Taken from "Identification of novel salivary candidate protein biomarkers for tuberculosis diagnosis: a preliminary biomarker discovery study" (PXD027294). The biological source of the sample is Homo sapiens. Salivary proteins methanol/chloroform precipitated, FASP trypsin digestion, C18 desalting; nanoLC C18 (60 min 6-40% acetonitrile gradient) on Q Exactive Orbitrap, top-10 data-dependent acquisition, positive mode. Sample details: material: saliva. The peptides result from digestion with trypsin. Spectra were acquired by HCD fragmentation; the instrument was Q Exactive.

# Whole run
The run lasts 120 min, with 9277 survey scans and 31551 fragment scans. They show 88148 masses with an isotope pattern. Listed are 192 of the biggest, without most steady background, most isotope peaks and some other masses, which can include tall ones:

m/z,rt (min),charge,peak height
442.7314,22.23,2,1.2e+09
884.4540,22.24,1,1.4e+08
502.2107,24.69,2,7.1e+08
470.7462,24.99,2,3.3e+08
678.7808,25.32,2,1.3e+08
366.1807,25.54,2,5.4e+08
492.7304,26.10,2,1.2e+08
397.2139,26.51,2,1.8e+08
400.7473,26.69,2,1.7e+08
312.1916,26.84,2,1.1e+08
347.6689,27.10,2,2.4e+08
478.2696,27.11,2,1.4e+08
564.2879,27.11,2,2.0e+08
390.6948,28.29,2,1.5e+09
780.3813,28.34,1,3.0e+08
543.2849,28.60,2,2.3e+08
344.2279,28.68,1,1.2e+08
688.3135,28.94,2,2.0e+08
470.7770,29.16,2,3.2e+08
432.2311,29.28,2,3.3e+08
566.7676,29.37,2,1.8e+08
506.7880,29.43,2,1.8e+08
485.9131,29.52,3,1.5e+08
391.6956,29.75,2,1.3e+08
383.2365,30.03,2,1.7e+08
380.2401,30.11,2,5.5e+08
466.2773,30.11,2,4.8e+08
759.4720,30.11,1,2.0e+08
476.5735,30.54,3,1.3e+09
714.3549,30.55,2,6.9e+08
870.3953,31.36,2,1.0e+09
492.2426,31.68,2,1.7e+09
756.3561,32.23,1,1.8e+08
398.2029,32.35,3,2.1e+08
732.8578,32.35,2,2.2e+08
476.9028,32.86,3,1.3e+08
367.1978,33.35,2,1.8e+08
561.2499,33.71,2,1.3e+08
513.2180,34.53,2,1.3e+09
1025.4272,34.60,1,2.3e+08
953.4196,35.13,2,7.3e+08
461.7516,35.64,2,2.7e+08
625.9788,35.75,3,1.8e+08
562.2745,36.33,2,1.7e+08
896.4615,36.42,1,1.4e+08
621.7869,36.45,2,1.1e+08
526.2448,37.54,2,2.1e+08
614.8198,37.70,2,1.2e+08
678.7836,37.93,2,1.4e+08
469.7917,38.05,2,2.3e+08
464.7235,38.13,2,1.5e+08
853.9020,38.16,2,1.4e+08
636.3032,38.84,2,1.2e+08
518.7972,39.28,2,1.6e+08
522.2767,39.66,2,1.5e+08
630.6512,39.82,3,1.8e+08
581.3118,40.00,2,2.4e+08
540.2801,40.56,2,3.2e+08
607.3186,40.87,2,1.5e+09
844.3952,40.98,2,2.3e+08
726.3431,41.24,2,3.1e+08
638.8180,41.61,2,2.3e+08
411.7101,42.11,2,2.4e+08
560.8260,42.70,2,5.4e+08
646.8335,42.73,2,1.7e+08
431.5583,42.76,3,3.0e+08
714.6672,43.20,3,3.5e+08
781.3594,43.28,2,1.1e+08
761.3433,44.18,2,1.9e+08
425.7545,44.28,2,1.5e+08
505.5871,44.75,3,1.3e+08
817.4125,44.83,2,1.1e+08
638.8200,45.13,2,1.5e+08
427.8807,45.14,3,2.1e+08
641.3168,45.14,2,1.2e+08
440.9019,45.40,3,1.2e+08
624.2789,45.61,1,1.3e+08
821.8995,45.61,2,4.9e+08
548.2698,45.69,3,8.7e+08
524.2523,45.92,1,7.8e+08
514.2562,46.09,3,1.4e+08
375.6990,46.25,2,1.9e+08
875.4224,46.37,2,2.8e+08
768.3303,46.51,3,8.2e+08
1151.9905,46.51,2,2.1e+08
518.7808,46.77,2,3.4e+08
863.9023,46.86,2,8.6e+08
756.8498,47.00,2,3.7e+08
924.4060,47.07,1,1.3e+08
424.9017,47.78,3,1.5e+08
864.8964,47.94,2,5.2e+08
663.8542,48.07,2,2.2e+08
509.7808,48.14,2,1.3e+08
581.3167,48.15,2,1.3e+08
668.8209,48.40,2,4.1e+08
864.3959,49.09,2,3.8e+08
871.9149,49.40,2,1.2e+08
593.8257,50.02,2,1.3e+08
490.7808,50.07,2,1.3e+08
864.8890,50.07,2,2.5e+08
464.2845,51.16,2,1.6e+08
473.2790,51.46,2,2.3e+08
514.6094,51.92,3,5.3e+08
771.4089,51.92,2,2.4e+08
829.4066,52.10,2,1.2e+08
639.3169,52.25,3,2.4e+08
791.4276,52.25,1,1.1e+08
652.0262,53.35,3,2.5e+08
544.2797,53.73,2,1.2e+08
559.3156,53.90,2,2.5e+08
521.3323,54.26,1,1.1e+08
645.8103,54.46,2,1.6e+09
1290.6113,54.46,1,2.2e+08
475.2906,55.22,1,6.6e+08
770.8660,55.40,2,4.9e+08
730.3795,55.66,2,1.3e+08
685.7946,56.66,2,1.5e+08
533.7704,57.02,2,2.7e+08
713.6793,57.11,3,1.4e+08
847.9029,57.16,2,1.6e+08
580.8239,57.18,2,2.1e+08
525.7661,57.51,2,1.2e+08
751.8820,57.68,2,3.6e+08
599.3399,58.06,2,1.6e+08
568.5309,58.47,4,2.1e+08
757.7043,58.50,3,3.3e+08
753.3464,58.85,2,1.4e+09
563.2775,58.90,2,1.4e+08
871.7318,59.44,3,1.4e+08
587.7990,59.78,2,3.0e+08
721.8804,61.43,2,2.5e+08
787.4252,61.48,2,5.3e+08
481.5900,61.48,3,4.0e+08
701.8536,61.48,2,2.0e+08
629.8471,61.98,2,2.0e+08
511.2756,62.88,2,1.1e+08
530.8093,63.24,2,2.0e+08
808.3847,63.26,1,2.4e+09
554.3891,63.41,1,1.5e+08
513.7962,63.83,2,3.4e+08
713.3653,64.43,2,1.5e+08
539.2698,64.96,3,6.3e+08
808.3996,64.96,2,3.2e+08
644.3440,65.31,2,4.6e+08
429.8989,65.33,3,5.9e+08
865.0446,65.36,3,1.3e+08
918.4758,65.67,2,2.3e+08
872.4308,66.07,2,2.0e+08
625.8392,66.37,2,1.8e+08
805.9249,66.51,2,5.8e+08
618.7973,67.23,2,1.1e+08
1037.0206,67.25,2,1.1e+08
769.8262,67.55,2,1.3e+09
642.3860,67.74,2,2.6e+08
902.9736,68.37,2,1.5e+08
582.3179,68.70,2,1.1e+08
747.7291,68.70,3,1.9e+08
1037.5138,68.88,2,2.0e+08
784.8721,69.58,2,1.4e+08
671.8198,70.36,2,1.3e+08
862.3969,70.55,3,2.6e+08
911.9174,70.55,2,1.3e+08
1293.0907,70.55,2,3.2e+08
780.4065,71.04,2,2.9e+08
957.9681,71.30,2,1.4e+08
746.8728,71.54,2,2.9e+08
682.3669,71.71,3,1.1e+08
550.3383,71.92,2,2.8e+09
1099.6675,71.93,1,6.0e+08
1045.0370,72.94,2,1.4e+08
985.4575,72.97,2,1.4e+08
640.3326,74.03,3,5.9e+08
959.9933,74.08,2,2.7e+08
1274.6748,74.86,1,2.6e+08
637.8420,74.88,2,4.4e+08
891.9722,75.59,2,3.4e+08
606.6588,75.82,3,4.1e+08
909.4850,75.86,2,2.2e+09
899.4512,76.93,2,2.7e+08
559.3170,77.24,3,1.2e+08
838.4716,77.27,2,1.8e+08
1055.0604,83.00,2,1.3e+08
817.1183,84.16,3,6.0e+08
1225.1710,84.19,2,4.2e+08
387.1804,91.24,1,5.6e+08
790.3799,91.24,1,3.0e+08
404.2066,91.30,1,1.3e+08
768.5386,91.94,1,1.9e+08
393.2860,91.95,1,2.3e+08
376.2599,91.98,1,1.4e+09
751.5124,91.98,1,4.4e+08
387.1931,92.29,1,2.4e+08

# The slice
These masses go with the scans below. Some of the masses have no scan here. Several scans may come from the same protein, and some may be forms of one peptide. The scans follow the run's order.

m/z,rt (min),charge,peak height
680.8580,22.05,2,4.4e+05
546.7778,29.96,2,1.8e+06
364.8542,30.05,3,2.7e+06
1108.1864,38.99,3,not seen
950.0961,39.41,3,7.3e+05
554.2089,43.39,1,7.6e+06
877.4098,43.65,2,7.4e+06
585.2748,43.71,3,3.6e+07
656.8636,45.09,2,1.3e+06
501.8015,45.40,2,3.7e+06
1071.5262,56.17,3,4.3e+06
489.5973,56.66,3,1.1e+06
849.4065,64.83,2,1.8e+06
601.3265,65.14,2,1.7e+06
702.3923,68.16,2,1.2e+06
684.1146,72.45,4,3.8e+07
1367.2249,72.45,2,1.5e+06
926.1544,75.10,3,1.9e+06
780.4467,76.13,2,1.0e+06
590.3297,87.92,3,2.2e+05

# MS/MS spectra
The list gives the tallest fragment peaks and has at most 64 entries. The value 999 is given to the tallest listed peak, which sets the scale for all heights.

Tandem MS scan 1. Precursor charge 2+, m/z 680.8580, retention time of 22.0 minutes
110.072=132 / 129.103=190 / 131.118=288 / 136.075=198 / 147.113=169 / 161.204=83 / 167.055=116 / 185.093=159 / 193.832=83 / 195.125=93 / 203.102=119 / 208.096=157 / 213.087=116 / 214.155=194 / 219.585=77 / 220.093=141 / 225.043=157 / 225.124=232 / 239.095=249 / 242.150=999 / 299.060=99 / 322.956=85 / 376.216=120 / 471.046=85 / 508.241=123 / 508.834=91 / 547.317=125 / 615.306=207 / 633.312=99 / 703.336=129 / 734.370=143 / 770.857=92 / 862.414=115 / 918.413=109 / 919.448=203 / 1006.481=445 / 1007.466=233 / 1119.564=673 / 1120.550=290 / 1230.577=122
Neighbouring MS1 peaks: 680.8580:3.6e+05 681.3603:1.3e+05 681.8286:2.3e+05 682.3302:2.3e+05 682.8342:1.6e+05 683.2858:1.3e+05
Interpretation: IQLSGQTEQTQK
P(correct): 0.99
Close rivals: none
From: Cornulin (CRNN, Q9UBG3)
Assignments: 242.15 b2, 1119.56 y10, 1006.48 y9, 225.12 b2-17, 615.31 y5-18, 919.45 y8, 214.16 a2, 129.10 y1-18, 147.11 y1, 734.37 y6, 376.22 y3

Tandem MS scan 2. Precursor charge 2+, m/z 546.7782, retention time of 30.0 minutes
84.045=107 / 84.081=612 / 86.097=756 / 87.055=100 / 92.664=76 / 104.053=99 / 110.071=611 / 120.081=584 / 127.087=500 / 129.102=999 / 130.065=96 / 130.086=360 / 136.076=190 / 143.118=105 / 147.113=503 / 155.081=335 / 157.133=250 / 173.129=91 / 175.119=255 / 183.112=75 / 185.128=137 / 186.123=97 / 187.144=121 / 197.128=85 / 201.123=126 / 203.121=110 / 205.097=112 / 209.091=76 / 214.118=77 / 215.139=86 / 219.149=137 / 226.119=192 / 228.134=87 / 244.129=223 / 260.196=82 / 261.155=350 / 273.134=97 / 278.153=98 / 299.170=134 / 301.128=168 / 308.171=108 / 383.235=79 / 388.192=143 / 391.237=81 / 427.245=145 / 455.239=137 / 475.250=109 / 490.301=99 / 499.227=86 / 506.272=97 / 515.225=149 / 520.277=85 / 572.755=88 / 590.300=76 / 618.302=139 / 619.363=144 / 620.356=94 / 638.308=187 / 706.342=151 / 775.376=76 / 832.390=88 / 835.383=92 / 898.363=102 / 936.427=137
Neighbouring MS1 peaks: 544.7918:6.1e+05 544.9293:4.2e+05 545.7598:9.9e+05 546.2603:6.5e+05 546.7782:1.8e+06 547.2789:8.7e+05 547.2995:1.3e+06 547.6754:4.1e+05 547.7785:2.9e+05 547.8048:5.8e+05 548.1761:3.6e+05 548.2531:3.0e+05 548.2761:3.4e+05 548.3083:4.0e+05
Interpretation: FGLHYVDNK
P(correct): 0.99
Close rivals: none
From: Ezrin (EZR, P15311)
Assignments: 129.10 y1-18, 86.10 immonium L/I, 84.08 immonium K-17, 110.07 immonium H, 120.08 immonium F, 147.11 y1, 130.09 y1-17, 261.16 y2, 244.13 y2-17, 136.08 immonium Y, 638.31 y5, 515.23 int(HYVD), 427.25 a4, 388.19 y6^2+, 618.30 b5, 455.24 b4, 205.10 b2, 475.25 y4, 308.17 int(GLH), 87.06 immonium N, 832.39 b7, 775.38 y6

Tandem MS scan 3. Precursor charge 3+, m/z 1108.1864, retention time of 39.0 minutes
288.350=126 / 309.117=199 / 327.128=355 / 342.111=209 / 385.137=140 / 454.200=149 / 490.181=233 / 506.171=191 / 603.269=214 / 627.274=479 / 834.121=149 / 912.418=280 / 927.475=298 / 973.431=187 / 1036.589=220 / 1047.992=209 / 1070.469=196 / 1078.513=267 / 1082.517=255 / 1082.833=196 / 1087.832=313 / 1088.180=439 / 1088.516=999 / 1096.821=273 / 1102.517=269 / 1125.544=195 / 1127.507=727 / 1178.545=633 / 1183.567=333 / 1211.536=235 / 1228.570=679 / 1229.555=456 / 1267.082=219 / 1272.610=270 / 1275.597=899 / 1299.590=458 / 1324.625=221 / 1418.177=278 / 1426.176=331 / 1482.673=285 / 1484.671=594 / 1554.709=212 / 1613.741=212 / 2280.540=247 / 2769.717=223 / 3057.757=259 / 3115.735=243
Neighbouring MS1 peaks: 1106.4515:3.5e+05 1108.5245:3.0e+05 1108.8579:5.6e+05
Interpretation: QSQQGSR(cit)GQNRPGVQTQGQATGSAWVSSYDR
P(correct): 0.35
Close rivals: something unlisted 0.65
From: Cornulin (CRNN, Q9UBG3), if the peptide is right
Assignments: 1275.60 y24^2+, 1127.51 y10, 1228.57 b11, 1484.67 y14, 627.27 y5, 1299.59 y12, 327.13 b3-17, 1426.18 y27^2+, 912.42 y7, 1102.52 p-17^3+, 1211.54 b11-17, 1267.08 y24-17^2+, 1047.99 b20^2+, 1070.47 y9, 454.20 b4-18

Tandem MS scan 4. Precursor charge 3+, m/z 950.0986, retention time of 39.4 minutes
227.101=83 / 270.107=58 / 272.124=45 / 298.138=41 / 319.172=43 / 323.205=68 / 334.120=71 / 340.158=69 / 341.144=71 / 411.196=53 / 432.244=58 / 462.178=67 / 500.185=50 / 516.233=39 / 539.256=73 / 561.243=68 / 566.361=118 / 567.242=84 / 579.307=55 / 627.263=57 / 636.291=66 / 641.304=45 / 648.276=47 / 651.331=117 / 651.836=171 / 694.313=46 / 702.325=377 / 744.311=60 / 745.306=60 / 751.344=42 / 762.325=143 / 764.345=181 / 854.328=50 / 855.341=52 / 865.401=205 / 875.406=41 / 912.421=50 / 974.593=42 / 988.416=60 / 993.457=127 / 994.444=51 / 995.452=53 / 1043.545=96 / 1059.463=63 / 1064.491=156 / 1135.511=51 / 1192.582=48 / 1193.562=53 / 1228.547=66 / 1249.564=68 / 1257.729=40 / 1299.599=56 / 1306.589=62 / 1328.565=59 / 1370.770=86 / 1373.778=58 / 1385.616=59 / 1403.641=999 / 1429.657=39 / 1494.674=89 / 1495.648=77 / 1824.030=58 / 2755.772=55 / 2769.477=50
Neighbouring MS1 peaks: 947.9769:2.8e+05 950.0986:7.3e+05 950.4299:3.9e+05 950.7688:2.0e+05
Interpretation: WM(ox)QVSNPEAGETVPGGQAQTGASTESGR
P(correct): 0.98
Close rivals: none
From: Cornulin (CRNN, Q9UBG3)
Assignments: 1403.64 y15, 702.33 y15^2+, 865.40 y9, 764.35 y8, 1064.49 y11, 762.33 b6, 993.46 y10, 227.10 int(PE), 539.26 int(PGGQAQ), 341.14 int(NPE), 334.12 b2, 340.16 int(PGGQ), 561.24 b4, 1249.56 y13, 462.18 b3, 636.29 y6, 1306.59 y14, 988.42 b8, 744.31 b6-18, 411.20 int(PGGQA), 995.45 y21^2+, 1135.51 y24-18^2+, 648.28 b5, 319.17 y3, 298.14 int(PEA)

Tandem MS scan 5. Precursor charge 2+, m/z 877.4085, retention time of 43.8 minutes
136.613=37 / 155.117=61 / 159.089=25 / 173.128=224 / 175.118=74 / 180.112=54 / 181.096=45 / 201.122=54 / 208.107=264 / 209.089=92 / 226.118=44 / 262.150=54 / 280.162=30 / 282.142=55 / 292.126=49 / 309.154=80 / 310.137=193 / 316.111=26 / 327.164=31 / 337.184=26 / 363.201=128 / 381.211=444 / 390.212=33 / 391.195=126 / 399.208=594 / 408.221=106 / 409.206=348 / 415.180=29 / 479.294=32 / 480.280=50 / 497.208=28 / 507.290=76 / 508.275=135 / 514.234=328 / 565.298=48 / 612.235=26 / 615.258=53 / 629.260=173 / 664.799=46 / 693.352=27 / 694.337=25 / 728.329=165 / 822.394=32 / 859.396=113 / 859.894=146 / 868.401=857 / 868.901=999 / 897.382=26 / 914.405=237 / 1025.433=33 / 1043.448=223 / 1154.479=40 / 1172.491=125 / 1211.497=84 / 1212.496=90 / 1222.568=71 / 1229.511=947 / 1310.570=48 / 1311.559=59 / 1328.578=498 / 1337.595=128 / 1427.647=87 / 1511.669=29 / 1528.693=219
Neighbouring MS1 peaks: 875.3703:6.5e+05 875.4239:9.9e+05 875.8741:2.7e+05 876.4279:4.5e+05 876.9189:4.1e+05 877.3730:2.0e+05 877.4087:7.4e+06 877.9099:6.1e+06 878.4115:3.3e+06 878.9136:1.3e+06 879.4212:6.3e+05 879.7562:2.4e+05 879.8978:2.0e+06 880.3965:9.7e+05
Interpretation: QPTVVGEEWVDDHSR
P(correct): 0.99
Close rivals: none
From: Cornulin (CRNN, Q9UBG3)
Assignments: 868.90 p-18^2+ isotope, 1229.51 y10, 868.40 p-18^2+, 399.21 y3, 1328.58 y11, 409.21 b4-17, 514.23 y4, 208.11 b2-18, 914.41 y7, 173.13 int(TV-28), 1043.45 y8, 1528.69 y13, 310.14 b3-17, 629.26 y5, 728.33 y6, 508.28 b5-17, 1337.60 b12-18, 1172.49 y9, 408.22 b4-18, 209.09 b2-17, 1212.50 y10-17, 1427.65 y12, 1211.50 y10-18, 309.15 b3-18, 507.29 b5-18, 175.12 y1, 1222.57 b11-18, 1311.56 y11-17, 262.15 y2, 201.12 int(TV), 615.26 y10^2+, 565.30 b6-17, 1310.57 y11-18, 664.80 y11^2+, 226.12 b2, 1154.48 y9-18, 1025.43 y8-18, 822.39 b8-18, 327.16 b3, 415.18 int(VGEE), 1511.67 y13-17, 497.21 y4-17, 693.35 b7-18, 316.11 int(GEE), 612.24 y5-17, 897.38 y7-17, 159.09 immonium W, 694.34 b7-17

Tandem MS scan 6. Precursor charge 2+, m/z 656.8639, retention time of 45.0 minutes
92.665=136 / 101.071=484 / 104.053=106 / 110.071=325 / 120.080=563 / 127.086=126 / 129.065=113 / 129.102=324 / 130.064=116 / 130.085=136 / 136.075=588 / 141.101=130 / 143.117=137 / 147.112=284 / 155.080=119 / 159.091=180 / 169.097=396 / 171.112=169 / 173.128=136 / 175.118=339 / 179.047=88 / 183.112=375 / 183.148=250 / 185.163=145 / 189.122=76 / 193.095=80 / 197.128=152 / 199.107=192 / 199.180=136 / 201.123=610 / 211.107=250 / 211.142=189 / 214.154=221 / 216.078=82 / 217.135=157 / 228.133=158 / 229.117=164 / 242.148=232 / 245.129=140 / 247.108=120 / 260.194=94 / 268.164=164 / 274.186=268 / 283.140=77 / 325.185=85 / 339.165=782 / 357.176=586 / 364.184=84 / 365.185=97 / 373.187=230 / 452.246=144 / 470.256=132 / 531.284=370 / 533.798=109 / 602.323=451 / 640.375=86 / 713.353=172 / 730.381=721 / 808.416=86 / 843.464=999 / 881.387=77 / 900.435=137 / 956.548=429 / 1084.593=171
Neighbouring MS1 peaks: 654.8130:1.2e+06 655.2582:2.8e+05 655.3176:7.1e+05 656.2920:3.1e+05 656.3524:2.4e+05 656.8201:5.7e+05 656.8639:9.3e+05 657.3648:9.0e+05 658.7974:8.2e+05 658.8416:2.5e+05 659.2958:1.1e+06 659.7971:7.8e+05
Interpretation: VQEILDNVQVR
P(correct): 0.99
Close rivals: none
From: Centriolar coiled-coil protein of 110 kDa (CCP110, O43303)
Assignments: 843.46 y7, 339.17 b3-18, 730.38 y6, 357.18 b3, 101.07 immonium Q, 956.55 y8, 175.12 y1, 274.19 y2, 211.11 b2-17, 713.35 y6-17, 228.13 b2, 452.25 b4-18, 470.26 b4

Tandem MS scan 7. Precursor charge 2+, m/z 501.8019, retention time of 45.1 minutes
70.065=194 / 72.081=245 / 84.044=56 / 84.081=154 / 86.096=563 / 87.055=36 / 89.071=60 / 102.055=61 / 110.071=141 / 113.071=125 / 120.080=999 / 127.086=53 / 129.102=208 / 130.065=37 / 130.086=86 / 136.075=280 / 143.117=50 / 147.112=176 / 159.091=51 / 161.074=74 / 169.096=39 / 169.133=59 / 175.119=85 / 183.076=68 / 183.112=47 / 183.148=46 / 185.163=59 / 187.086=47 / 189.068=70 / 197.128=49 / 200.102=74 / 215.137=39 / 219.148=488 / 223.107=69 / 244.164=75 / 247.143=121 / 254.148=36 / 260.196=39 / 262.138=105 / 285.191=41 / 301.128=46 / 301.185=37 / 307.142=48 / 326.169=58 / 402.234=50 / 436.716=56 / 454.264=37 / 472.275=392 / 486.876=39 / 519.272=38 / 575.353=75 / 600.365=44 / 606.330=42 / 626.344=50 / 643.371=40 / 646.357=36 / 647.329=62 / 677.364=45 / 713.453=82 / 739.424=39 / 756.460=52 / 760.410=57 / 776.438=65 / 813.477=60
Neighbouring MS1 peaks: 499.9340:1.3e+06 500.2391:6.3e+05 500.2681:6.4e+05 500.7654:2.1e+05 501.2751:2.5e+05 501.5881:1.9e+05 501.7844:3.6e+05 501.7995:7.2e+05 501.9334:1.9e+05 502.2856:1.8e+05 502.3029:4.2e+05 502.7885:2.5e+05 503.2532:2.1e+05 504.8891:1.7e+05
Interpretation: FVIK(carb)PIDK
P(correct): 0.90
Close rivals: none
From: Ezrin (EZR, P15311) (or a close relative)
Assignments: 120.08 immonium F, 86.10 immonium L/I, 219.15 a2, 472.28 y4, 72.08 immonium V, 129.10 y1-18, 70.07 immonium P, 147.11 y1, 84.08 immonium K-17, 247.14 b2, 262.14 y2, 130.09 y1-17, 326.17 int(PID), 756.46 y6, 626.34 y5-17, 285.19 int(IK(carb)), 643.37 y5, 454.26 y4-18

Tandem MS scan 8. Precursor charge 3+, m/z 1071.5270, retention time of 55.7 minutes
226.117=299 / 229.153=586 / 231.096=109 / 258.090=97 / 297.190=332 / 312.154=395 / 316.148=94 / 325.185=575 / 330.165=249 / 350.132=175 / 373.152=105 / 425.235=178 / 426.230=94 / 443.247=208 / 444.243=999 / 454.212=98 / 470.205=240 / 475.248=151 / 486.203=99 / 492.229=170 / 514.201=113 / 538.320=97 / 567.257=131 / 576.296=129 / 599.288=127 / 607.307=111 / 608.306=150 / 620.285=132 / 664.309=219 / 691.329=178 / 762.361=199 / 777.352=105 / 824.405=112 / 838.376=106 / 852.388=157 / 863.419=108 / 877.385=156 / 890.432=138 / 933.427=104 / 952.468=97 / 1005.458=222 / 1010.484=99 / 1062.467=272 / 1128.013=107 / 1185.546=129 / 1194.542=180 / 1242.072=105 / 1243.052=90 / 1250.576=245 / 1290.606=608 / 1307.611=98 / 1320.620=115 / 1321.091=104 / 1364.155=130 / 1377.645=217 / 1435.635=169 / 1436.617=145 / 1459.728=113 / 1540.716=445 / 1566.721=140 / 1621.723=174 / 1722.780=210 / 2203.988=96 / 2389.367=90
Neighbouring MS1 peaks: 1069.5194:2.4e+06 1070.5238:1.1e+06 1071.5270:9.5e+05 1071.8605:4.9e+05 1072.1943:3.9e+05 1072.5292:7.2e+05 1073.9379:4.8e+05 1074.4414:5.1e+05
Interpretation: ETVILRLDQGNLHTSVSSAQGQDAAQSEEK at M+1
P(correct): 0.60
Close rivals: ETVILRLDQGN(deam)LHTSVSSAQGQDAAQSEEK 0.25; ETVILRLDQ(deam)GNLHTSVSSAQGQDAAQSEEK 0.05
From: Cornulin (CRNN, Q9UBG3)
Assignments (first sequence): 312.15 b3-18, 1062.47 y10, 330.17 b3, 1250.58 y24^2+, 1005.46 y9, 1722.78 y17, 443.25 b4, 762.36 y7, 691.33 y6, 425.24 b4-18, 1621.72 y16, 492.23 y4, 1435.64 y14, 877.39 y8, 620.29 y5, 1459.73 b28-18^2+, 231.10 b2, 1128.01 y22-17^2+, 1242.07 y24-17^2+, 538.32 b5-18

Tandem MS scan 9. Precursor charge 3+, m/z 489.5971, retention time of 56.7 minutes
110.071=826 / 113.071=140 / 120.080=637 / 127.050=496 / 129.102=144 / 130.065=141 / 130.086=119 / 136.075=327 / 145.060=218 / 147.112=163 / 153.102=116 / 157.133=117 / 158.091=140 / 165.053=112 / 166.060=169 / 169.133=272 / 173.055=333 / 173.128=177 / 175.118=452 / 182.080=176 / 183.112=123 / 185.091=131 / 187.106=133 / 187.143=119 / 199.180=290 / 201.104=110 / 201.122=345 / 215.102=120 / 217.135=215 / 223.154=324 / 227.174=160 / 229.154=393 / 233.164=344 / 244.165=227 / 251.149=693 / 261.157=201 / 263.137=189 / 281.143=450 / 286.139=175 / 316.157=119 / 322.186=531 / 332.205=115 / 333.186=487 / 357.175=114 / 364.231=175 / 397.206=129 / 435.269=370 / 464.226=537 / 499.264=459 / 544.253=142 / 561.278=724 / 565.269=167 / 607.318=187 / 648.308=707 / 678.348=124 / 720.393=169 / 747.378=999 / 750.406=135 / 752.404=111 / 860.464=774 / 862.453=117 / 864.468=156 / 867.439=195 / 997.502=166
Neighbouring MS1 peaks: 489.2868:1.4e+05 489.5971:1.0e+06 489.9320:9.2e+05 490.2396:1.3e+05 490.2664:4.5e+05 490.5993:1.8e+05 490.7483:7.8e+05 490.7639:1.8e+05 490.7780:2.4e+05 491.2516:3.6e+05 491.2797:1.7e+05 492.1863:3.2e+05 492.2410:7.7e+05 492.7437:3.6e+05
Interpretation: GDLAIHLVSPMGTR
P(correct): 0.99
Close rivals: none
From: Furin (FURIN, P09958)
Assignments: 747.38 y7, 110.07 immonium H, 860.46 y8, 561.28 y5, 648.31 y6, 251.15 int(IH), 464.23 y4, 322.19 int(AIH), 333.19 y3, 499.26 y9^2+, 175.12 y1, 281.14 y5^2+, 435.27 int(LAIH), 173.06 b2, 223.15 int(IH-28), 145.06 a2, 607.32 b6, 286.14 b3, 364.23 int(IHL), 720.39 b7, 544.25 y5-17, 158.09 y1-17, 187.11 int(VS), 185.09 int(SP), 316.16 y3-17, 357.18 b4

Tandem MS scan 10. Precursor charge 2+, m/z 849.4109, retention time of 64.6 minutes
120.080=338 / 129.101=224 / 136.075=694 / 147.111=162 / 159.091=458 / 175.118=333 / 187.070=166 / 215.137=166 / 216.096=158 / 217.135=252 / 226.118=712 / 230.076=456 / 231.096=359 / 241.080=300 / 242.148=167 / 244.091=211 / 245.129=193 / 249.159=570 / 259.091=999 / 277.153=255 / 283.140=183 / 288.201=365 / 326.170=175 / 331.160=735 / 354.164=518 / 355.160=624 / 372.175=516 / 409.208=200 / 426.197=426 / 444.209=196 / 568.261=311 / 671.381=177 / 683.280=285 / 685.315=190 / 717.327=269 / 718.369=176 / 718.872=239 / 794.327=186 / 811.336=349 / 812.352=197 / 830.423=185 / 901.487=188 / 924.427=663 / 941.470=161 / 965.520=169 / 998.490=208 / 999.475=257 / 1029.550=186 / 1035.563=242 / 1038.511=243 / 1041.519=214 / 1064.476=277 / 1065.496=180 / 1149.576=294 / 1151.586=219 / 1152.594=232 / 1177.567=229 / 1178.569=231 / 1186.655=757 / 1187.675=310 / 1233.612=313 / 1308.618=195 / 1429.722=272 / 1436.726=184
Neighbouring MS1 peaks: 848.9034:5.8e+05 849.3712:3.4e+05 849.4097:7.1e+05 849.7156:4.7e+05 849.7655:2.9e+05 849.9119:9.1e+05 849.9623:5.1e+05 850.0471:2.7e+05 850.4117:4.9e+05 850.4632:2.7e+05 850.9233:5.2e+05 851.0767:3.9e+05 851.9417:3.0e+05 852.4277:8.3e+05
Interpretation: EELMLRLQ(deam)DYEEK at M+1
P(correct): 0.70
Close rivals: EELMLRLQDYEEK at M+2 0.20
From: Ezrin (EZR, P15311)
Assignments (first sequence): 259.09 b2, 136.08 immonium Y, 354.16 b3-18, 372.18 b3, 231.10 a2, 568.26 y4, 241.08 b2-18, 683.28 y5, 1064.48 y8-17, 1178.57 y9-17 isotope, 1177.57 y9-17, 129.10 y1-18, 1308.62 y10-17, 794.33 y6-18, 147.11 y1

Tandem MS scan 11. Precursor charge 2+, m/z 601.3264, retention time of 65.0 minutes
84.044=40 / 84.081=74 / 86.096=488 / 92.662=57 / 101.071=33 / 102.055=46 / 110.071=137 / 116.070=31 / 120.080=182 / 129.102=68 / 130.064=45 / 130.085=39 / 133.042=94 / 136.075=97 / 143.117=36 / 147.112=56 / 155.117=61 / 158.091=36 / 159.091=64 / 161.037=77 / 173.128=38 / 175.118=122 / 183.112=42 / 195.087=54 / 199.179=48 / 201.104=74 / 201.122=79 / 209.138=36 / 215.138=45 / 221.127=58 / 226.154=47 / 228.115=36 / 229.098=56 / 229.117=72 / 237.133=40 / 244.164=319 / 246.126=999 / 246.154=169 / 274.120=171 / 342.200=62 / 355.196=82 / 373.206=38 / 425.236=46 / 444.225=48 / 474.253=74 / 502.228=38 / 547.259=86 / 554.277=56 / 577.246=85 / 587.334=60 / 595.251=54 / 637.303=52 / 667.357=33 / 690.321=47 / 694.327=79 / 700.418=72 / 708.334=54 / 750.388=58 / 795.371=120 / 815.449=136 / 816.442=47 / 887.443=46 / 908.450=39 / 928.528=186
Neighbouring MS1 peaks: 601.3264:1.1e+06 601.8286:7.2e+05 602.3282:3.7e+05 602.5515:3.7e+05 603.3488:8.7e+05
Interpretation: C(cam)IIDILTEPK
P(correct): 0.99
Close rivals: none
From: Furin (FURIN, P09958)
Assignments: 246.13 a2, 86.10 immonium L/I, 244.16 y2, 928.53 y8, 274.12 b2, 815.45 y7, 133.04 a1, 355.20 y3-18, 201.12 int(ID-28), 84.08 immonium K-17, 474.25 y4, 700.42 y6, 229.12 int(ID), 129.10 y1-18, 342.20 y6-17^2+, 587.33 y5, 147.11 y1, 226.15 y2-18, 102.06 immonium E, 215.14 int(LT), 84.04 immonium E-18, 130.09 y1-17, 373.21 y3, 502.23 b4

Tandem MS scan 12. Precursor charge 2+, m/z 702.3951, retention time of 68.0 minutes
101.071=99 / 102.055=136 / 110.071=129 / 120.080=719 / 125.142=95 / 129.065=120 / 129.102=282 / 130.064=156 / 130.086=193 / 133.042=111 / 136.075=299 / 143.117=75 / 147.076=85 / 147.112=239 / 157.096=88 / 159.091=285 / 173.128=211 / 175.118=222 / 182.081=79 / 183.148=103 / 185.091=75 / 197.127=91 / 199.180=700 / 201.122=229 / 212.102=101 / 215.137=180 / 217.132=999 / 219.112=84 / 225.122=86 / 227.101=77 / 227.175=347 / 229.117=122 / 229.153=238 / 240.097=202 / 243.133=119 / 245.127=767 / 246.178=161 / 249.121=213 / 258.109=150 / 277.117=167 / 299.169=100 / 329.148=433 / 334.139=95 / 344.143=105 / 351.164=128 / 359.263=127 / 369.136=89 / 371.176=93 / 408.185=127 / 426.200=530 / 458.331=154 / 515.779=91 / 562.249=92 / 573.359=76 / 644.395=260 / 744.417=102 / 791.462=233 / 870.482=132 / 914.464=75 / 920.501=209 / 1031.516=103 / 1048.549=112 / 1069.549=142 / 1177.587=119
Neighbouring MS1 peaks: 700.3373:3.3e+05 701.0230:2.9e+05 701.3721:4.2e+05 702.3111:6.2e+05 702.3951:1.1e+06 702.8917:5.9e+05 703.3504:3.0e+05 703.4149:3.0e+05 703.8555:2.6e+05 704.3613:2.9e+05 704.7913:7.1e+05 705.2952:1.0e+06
Interpretation: LLEQEFADVIVK
P(correct): 0.99
Close rivals: none
From: Cornulin (CRNN, Q9UBG3)
Assignments: 120.08 immonium F, 199.18 a2, 227.18 b2, 129.10 y1-18, 644.40 y6, 147.11 y1, 229.15 y2-17, 791.46 y7, 920.50 y8, 130.09 y1-17, 246.18 y2, 458.33 y4, 102.06 immonium E, 359.26 y3, 1177.59 y10, 1048.55 y9, 101.07 immonium Q, 334.14 int(FAD), 515.78 y9-18^2+, 573.36 y5

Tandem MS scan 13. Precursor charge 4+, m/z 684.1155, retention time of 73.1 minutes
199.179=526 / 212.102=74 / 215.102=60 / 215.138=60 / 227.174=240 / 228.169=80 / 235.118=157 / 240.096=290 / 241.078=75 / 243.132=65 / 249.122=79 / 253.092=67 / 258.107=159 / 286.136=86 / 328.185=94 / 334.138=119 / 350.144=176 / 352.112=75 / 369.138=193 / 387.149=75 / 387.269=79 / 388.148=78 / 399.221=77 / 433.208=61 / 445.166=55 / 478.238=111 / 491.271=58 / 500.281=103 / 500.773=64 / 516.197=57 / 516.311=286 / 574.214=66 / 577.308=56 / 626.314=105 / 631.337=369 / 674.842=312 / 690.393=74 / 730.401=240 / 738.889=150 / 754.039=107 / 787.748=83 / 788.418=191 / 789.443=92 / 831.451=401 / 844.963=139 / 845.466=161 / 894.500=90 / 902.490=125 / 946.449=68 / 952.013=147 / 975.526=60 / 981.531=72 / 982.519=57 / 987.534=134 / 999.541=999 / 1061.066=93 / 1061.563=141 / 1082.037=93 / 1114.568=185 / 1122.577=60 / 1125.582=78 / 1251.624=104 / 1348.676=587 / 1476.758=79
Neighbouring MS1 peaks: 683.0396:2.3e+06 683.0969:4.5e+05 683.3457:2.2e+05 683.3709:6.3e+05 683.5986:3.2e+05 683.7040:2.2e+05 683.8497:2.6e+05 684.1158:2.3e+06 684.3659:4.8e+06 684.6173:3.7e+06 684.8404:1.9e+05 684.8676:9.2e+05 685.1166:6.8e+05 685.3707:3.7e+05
Interpretation: LLEQEFADVIVKPHDPATVDEVLR
P(correct): 0.99
Close rivals: none
From: Cornulin (CRNN, Q9UBG3)
Assignments: 999.54 y9, 1348.68 y12, 199.18 a2, 831.45 y7, 631.34 y5, 674.84 y12^2+, 240.10 int(EQ-18), 516.31 y4, 227.17 b2, 730.40 y6, 369.14 int(EQE-18), 788.42 y14^2+, 1114.57 y10, 350.14 int(PHD), 845.47 y15^2+ isotope, 258.11 int(EQ), 235.12 int(PH), 738.89 y13^2+, 1061.56 y19^2+ isotope, 844.96 y15^2+, 987.53 y18^2+, 902.49 y8, 334.14 int(FAD), 478.24 int(KPHD), 626.31 y11^2+, 1251.62 y11, 328.19 int(DVI), 1061.07 y19^2+, 894.50 y16^2+, 286.14 int(ADV), 228.17 int(VK), 387.27 y3, 1476.76 y13, 1125.58 y20^2+, 399.22 int(ADVI), 387.15 int(EQE), 981.53 y9-18, 946.45 b8, 253.09 int(HD), 243.13 int(LE), 433.21 int(FADV), 215.14 int(LE-28), 215.10 int(DV), 491.27 y9-18^2+, 982.52 y9-17

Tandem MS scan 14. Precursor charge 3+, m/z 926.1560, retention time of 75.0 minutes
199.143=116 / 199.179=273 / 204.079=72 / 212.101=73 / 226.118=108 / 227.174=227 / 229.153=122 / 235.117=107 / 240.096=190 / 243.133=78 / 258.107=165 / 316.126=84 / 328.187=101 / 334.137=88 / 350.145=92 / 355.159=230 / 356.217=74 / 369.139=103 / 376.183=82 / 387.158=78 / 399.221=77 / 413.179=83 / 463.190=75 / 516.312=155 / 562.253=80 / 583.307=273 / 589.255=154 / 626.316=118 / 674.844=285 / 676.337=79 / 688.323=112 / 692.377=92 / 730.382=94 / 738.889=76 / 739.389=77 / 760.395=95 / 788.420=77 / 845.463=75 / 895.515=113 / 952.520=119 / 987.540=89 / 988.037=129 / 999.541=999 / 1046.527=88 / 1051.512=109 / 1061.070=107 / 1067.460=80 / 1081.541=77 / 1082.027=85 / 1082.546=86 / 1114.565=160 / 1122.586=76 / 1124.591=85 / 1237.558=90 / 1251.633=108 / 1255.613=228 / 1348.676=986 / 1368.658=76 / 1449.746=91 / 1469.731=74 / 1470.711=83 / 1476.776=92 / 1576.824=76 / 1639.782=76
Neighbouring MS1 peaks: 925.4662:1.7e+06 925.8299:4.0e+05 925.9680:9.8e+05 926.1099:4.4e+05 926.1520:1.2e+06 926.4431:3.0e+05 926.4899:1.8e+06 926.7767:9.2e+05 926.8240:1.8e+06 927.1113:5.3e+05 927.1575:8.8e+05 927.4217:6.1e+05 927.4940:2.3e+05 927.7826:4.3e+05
Interpretation: no confident match

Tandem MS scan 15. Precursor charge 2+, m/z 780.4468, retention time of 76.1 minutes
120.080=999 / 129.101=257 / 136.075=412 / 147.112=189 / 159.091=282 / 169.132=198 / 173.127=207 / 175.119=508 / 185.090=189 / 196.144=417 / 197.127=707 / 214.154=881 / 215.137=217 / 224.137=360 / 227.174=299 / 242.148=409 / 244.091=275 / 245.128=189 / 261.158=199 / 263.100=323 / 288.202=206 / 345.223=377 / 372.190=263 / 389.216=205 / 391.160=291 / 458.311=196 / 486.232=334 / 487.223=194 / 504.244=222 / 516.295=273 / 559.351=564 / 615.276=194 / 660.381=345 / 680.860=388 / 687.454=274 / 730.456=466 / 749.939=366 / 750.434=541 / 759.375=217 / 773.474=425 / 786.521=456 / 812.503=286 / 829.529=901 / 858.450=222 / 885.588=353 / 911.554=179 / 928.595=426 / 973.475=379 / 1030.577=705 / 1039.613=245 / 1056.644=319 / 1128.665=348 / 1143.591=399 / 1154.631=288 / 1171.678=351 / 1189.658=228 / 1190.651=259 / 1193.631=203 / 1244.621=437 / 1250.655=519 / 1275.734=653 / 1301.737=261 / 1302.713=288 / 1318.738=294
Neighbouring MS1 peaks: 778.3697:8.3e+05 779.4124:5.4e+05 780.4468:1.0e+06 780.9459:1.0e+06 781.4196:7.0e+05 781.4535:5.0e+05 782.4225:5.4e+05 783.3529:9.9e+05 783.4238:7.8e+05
Interpretation: QLFDQVVK(carb)TIGLR
P(correct): 0.90
Close rivals: none
From: Ezrin (EZR, P15311) (or a close relative)
Assignments: 120.08 immonium F, 829.53 y7, 214.15 a2, 197.13 int(TI-18), 559.35 y5, 175.12 y1, 730.46 y6, 928.60 y8, 242.15 b2, 345.22 y3, 224.14 b2-18, 1171.68 y10, 486.23 b4-18, 263.10 int(FD), 1056.64 y9, 1318.74 y11, 391.16 int(FDQ), 1154.63 y10-17, 812.50 y7-17, 244.09 int(DQ), 372.19 b3-17, 1301.74 y11-17, 1039.61 y9-17, 504.24 b4, 215.14 int(TI), 288.20 y2, 389.22 b3, 261.16 int(LF), 458.31 y4, 487.22 b4-17, 615.28 b5-17, 911.55 y8-17

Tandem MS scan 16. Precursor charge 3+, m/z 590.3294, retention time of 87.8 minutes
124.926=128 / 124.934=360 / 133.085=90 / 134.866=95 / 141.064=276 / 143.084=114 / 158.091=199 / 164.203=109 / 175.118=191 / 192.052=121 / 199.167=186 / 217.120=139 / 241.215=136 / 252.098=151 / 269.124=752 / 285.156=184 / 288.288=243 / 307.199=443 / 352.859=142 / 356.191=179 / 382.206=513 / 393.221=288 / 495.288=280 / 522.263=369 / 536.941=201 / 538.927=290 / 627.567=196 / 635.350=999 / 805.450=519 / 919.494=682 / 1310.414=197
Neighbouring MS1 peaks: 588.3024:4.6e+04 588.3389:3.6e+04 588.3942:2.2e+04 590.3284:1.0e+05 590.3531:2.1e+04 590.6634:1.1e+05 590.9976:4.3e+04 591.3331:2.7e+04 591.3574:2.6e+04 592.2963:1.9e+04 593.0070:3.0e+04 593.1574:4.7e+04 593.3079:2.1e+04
Interpretation: (carb)-PQLLQNINGIIEAFR
P(correct): 0.70
Close rivals: something unlisted 0.30
From: Cornulin (CRNN, Q9UBG3), if the peptide is right
Assignments: 635.35 y5, 269.12 b2, 919.49 y8, 805.45 y7, 382.21 b3, 522.26 y4, 393.22 y3, 495.29 b4, 141.06 b1, 158.09 y1-17, 175.12 y1, 285.16 int(ING), 356.19 int(LQN), 252.10 b2-17

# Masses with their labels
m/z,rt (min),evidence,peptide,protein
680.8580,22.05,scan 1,IQLSGQTEQTQK,CRNN
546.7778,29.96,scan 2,FGLHYVDNK,EZR
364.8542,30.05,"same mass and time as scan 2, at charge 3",FGLHYVDNK,EZR
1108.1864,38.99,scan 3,QSQQGSR(cit)GQNRPGVQTQGQATGSAWVSSYDR (only a guess),"CRNN, if the peptide is right"
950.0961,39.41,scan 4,WM(ox)QVSNPEAGETVPGGQAQTGASTESGR,CRNN
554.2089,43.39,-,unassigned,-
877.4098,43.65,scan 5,QPTVVGEEWVDDHSR,CRNN
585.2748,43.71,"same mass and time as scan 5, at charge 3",QPTVVGEEWVDDHSR,CRNN
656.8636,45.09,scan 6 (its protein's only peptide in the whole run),VQEILDNVQVR,CCP110 (rests on one peptide)
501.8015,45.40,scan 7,FVIK(carb)PIDK,EZR (or a close relative)
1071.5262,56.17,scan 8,ETVILRLDQGNLHTSVSSAQGQDAAQSEEK at M+1 (uncertain),CRNN
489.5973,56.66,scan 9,GDLAIHLVSPMGTR,FURIN
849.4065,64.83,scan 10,EELMLRLQ(deam)DYEEK at M+1 (uncertain),EZR
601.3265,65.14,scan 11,C(cam)IIDILTEPK,FURIN
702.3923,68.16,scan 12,LLEQEFADVIVK,CRNN
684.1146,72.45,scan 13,LLEQEFADVIVKPHDPATVDEVLR,CRNN
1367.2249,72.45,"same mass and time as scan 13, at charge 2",LLEQEFADVIVKPHDPATVDEVLR,CRNN
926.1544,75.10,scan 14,unassigned,-
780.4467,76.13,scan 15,QLFDQVVK(carb)TIGLR,EZR (or a close relative)
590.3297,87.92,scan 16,(carb)-PQLLQNINGIIEAFR (uncertain),"CRNN, if the peptide is right"

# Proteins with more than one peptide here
- Scans 1, 4, 5, 8, 12 and 13: 6 peptides of Cornulin (CRNN, Q9UBG3). These scans cover residues 36-59, 183-194, 387-414 and 434-478 of its 495 residues. Scans 3 and 16 may belong here too.
- Scans 2, 7, 10 and 15: 4 peptides of Ezrin (EZR, P15311). These scans cover residues 28-40, 45-53, 255-262 and 345-357 of its 586 residues. 2 of the peptides could also come from a close relative.
- Scans 9 and 11: 2 peptides of Furin (FURIN, P09958). These scans cover residues 450-459 and 499-512 of its 794 residues.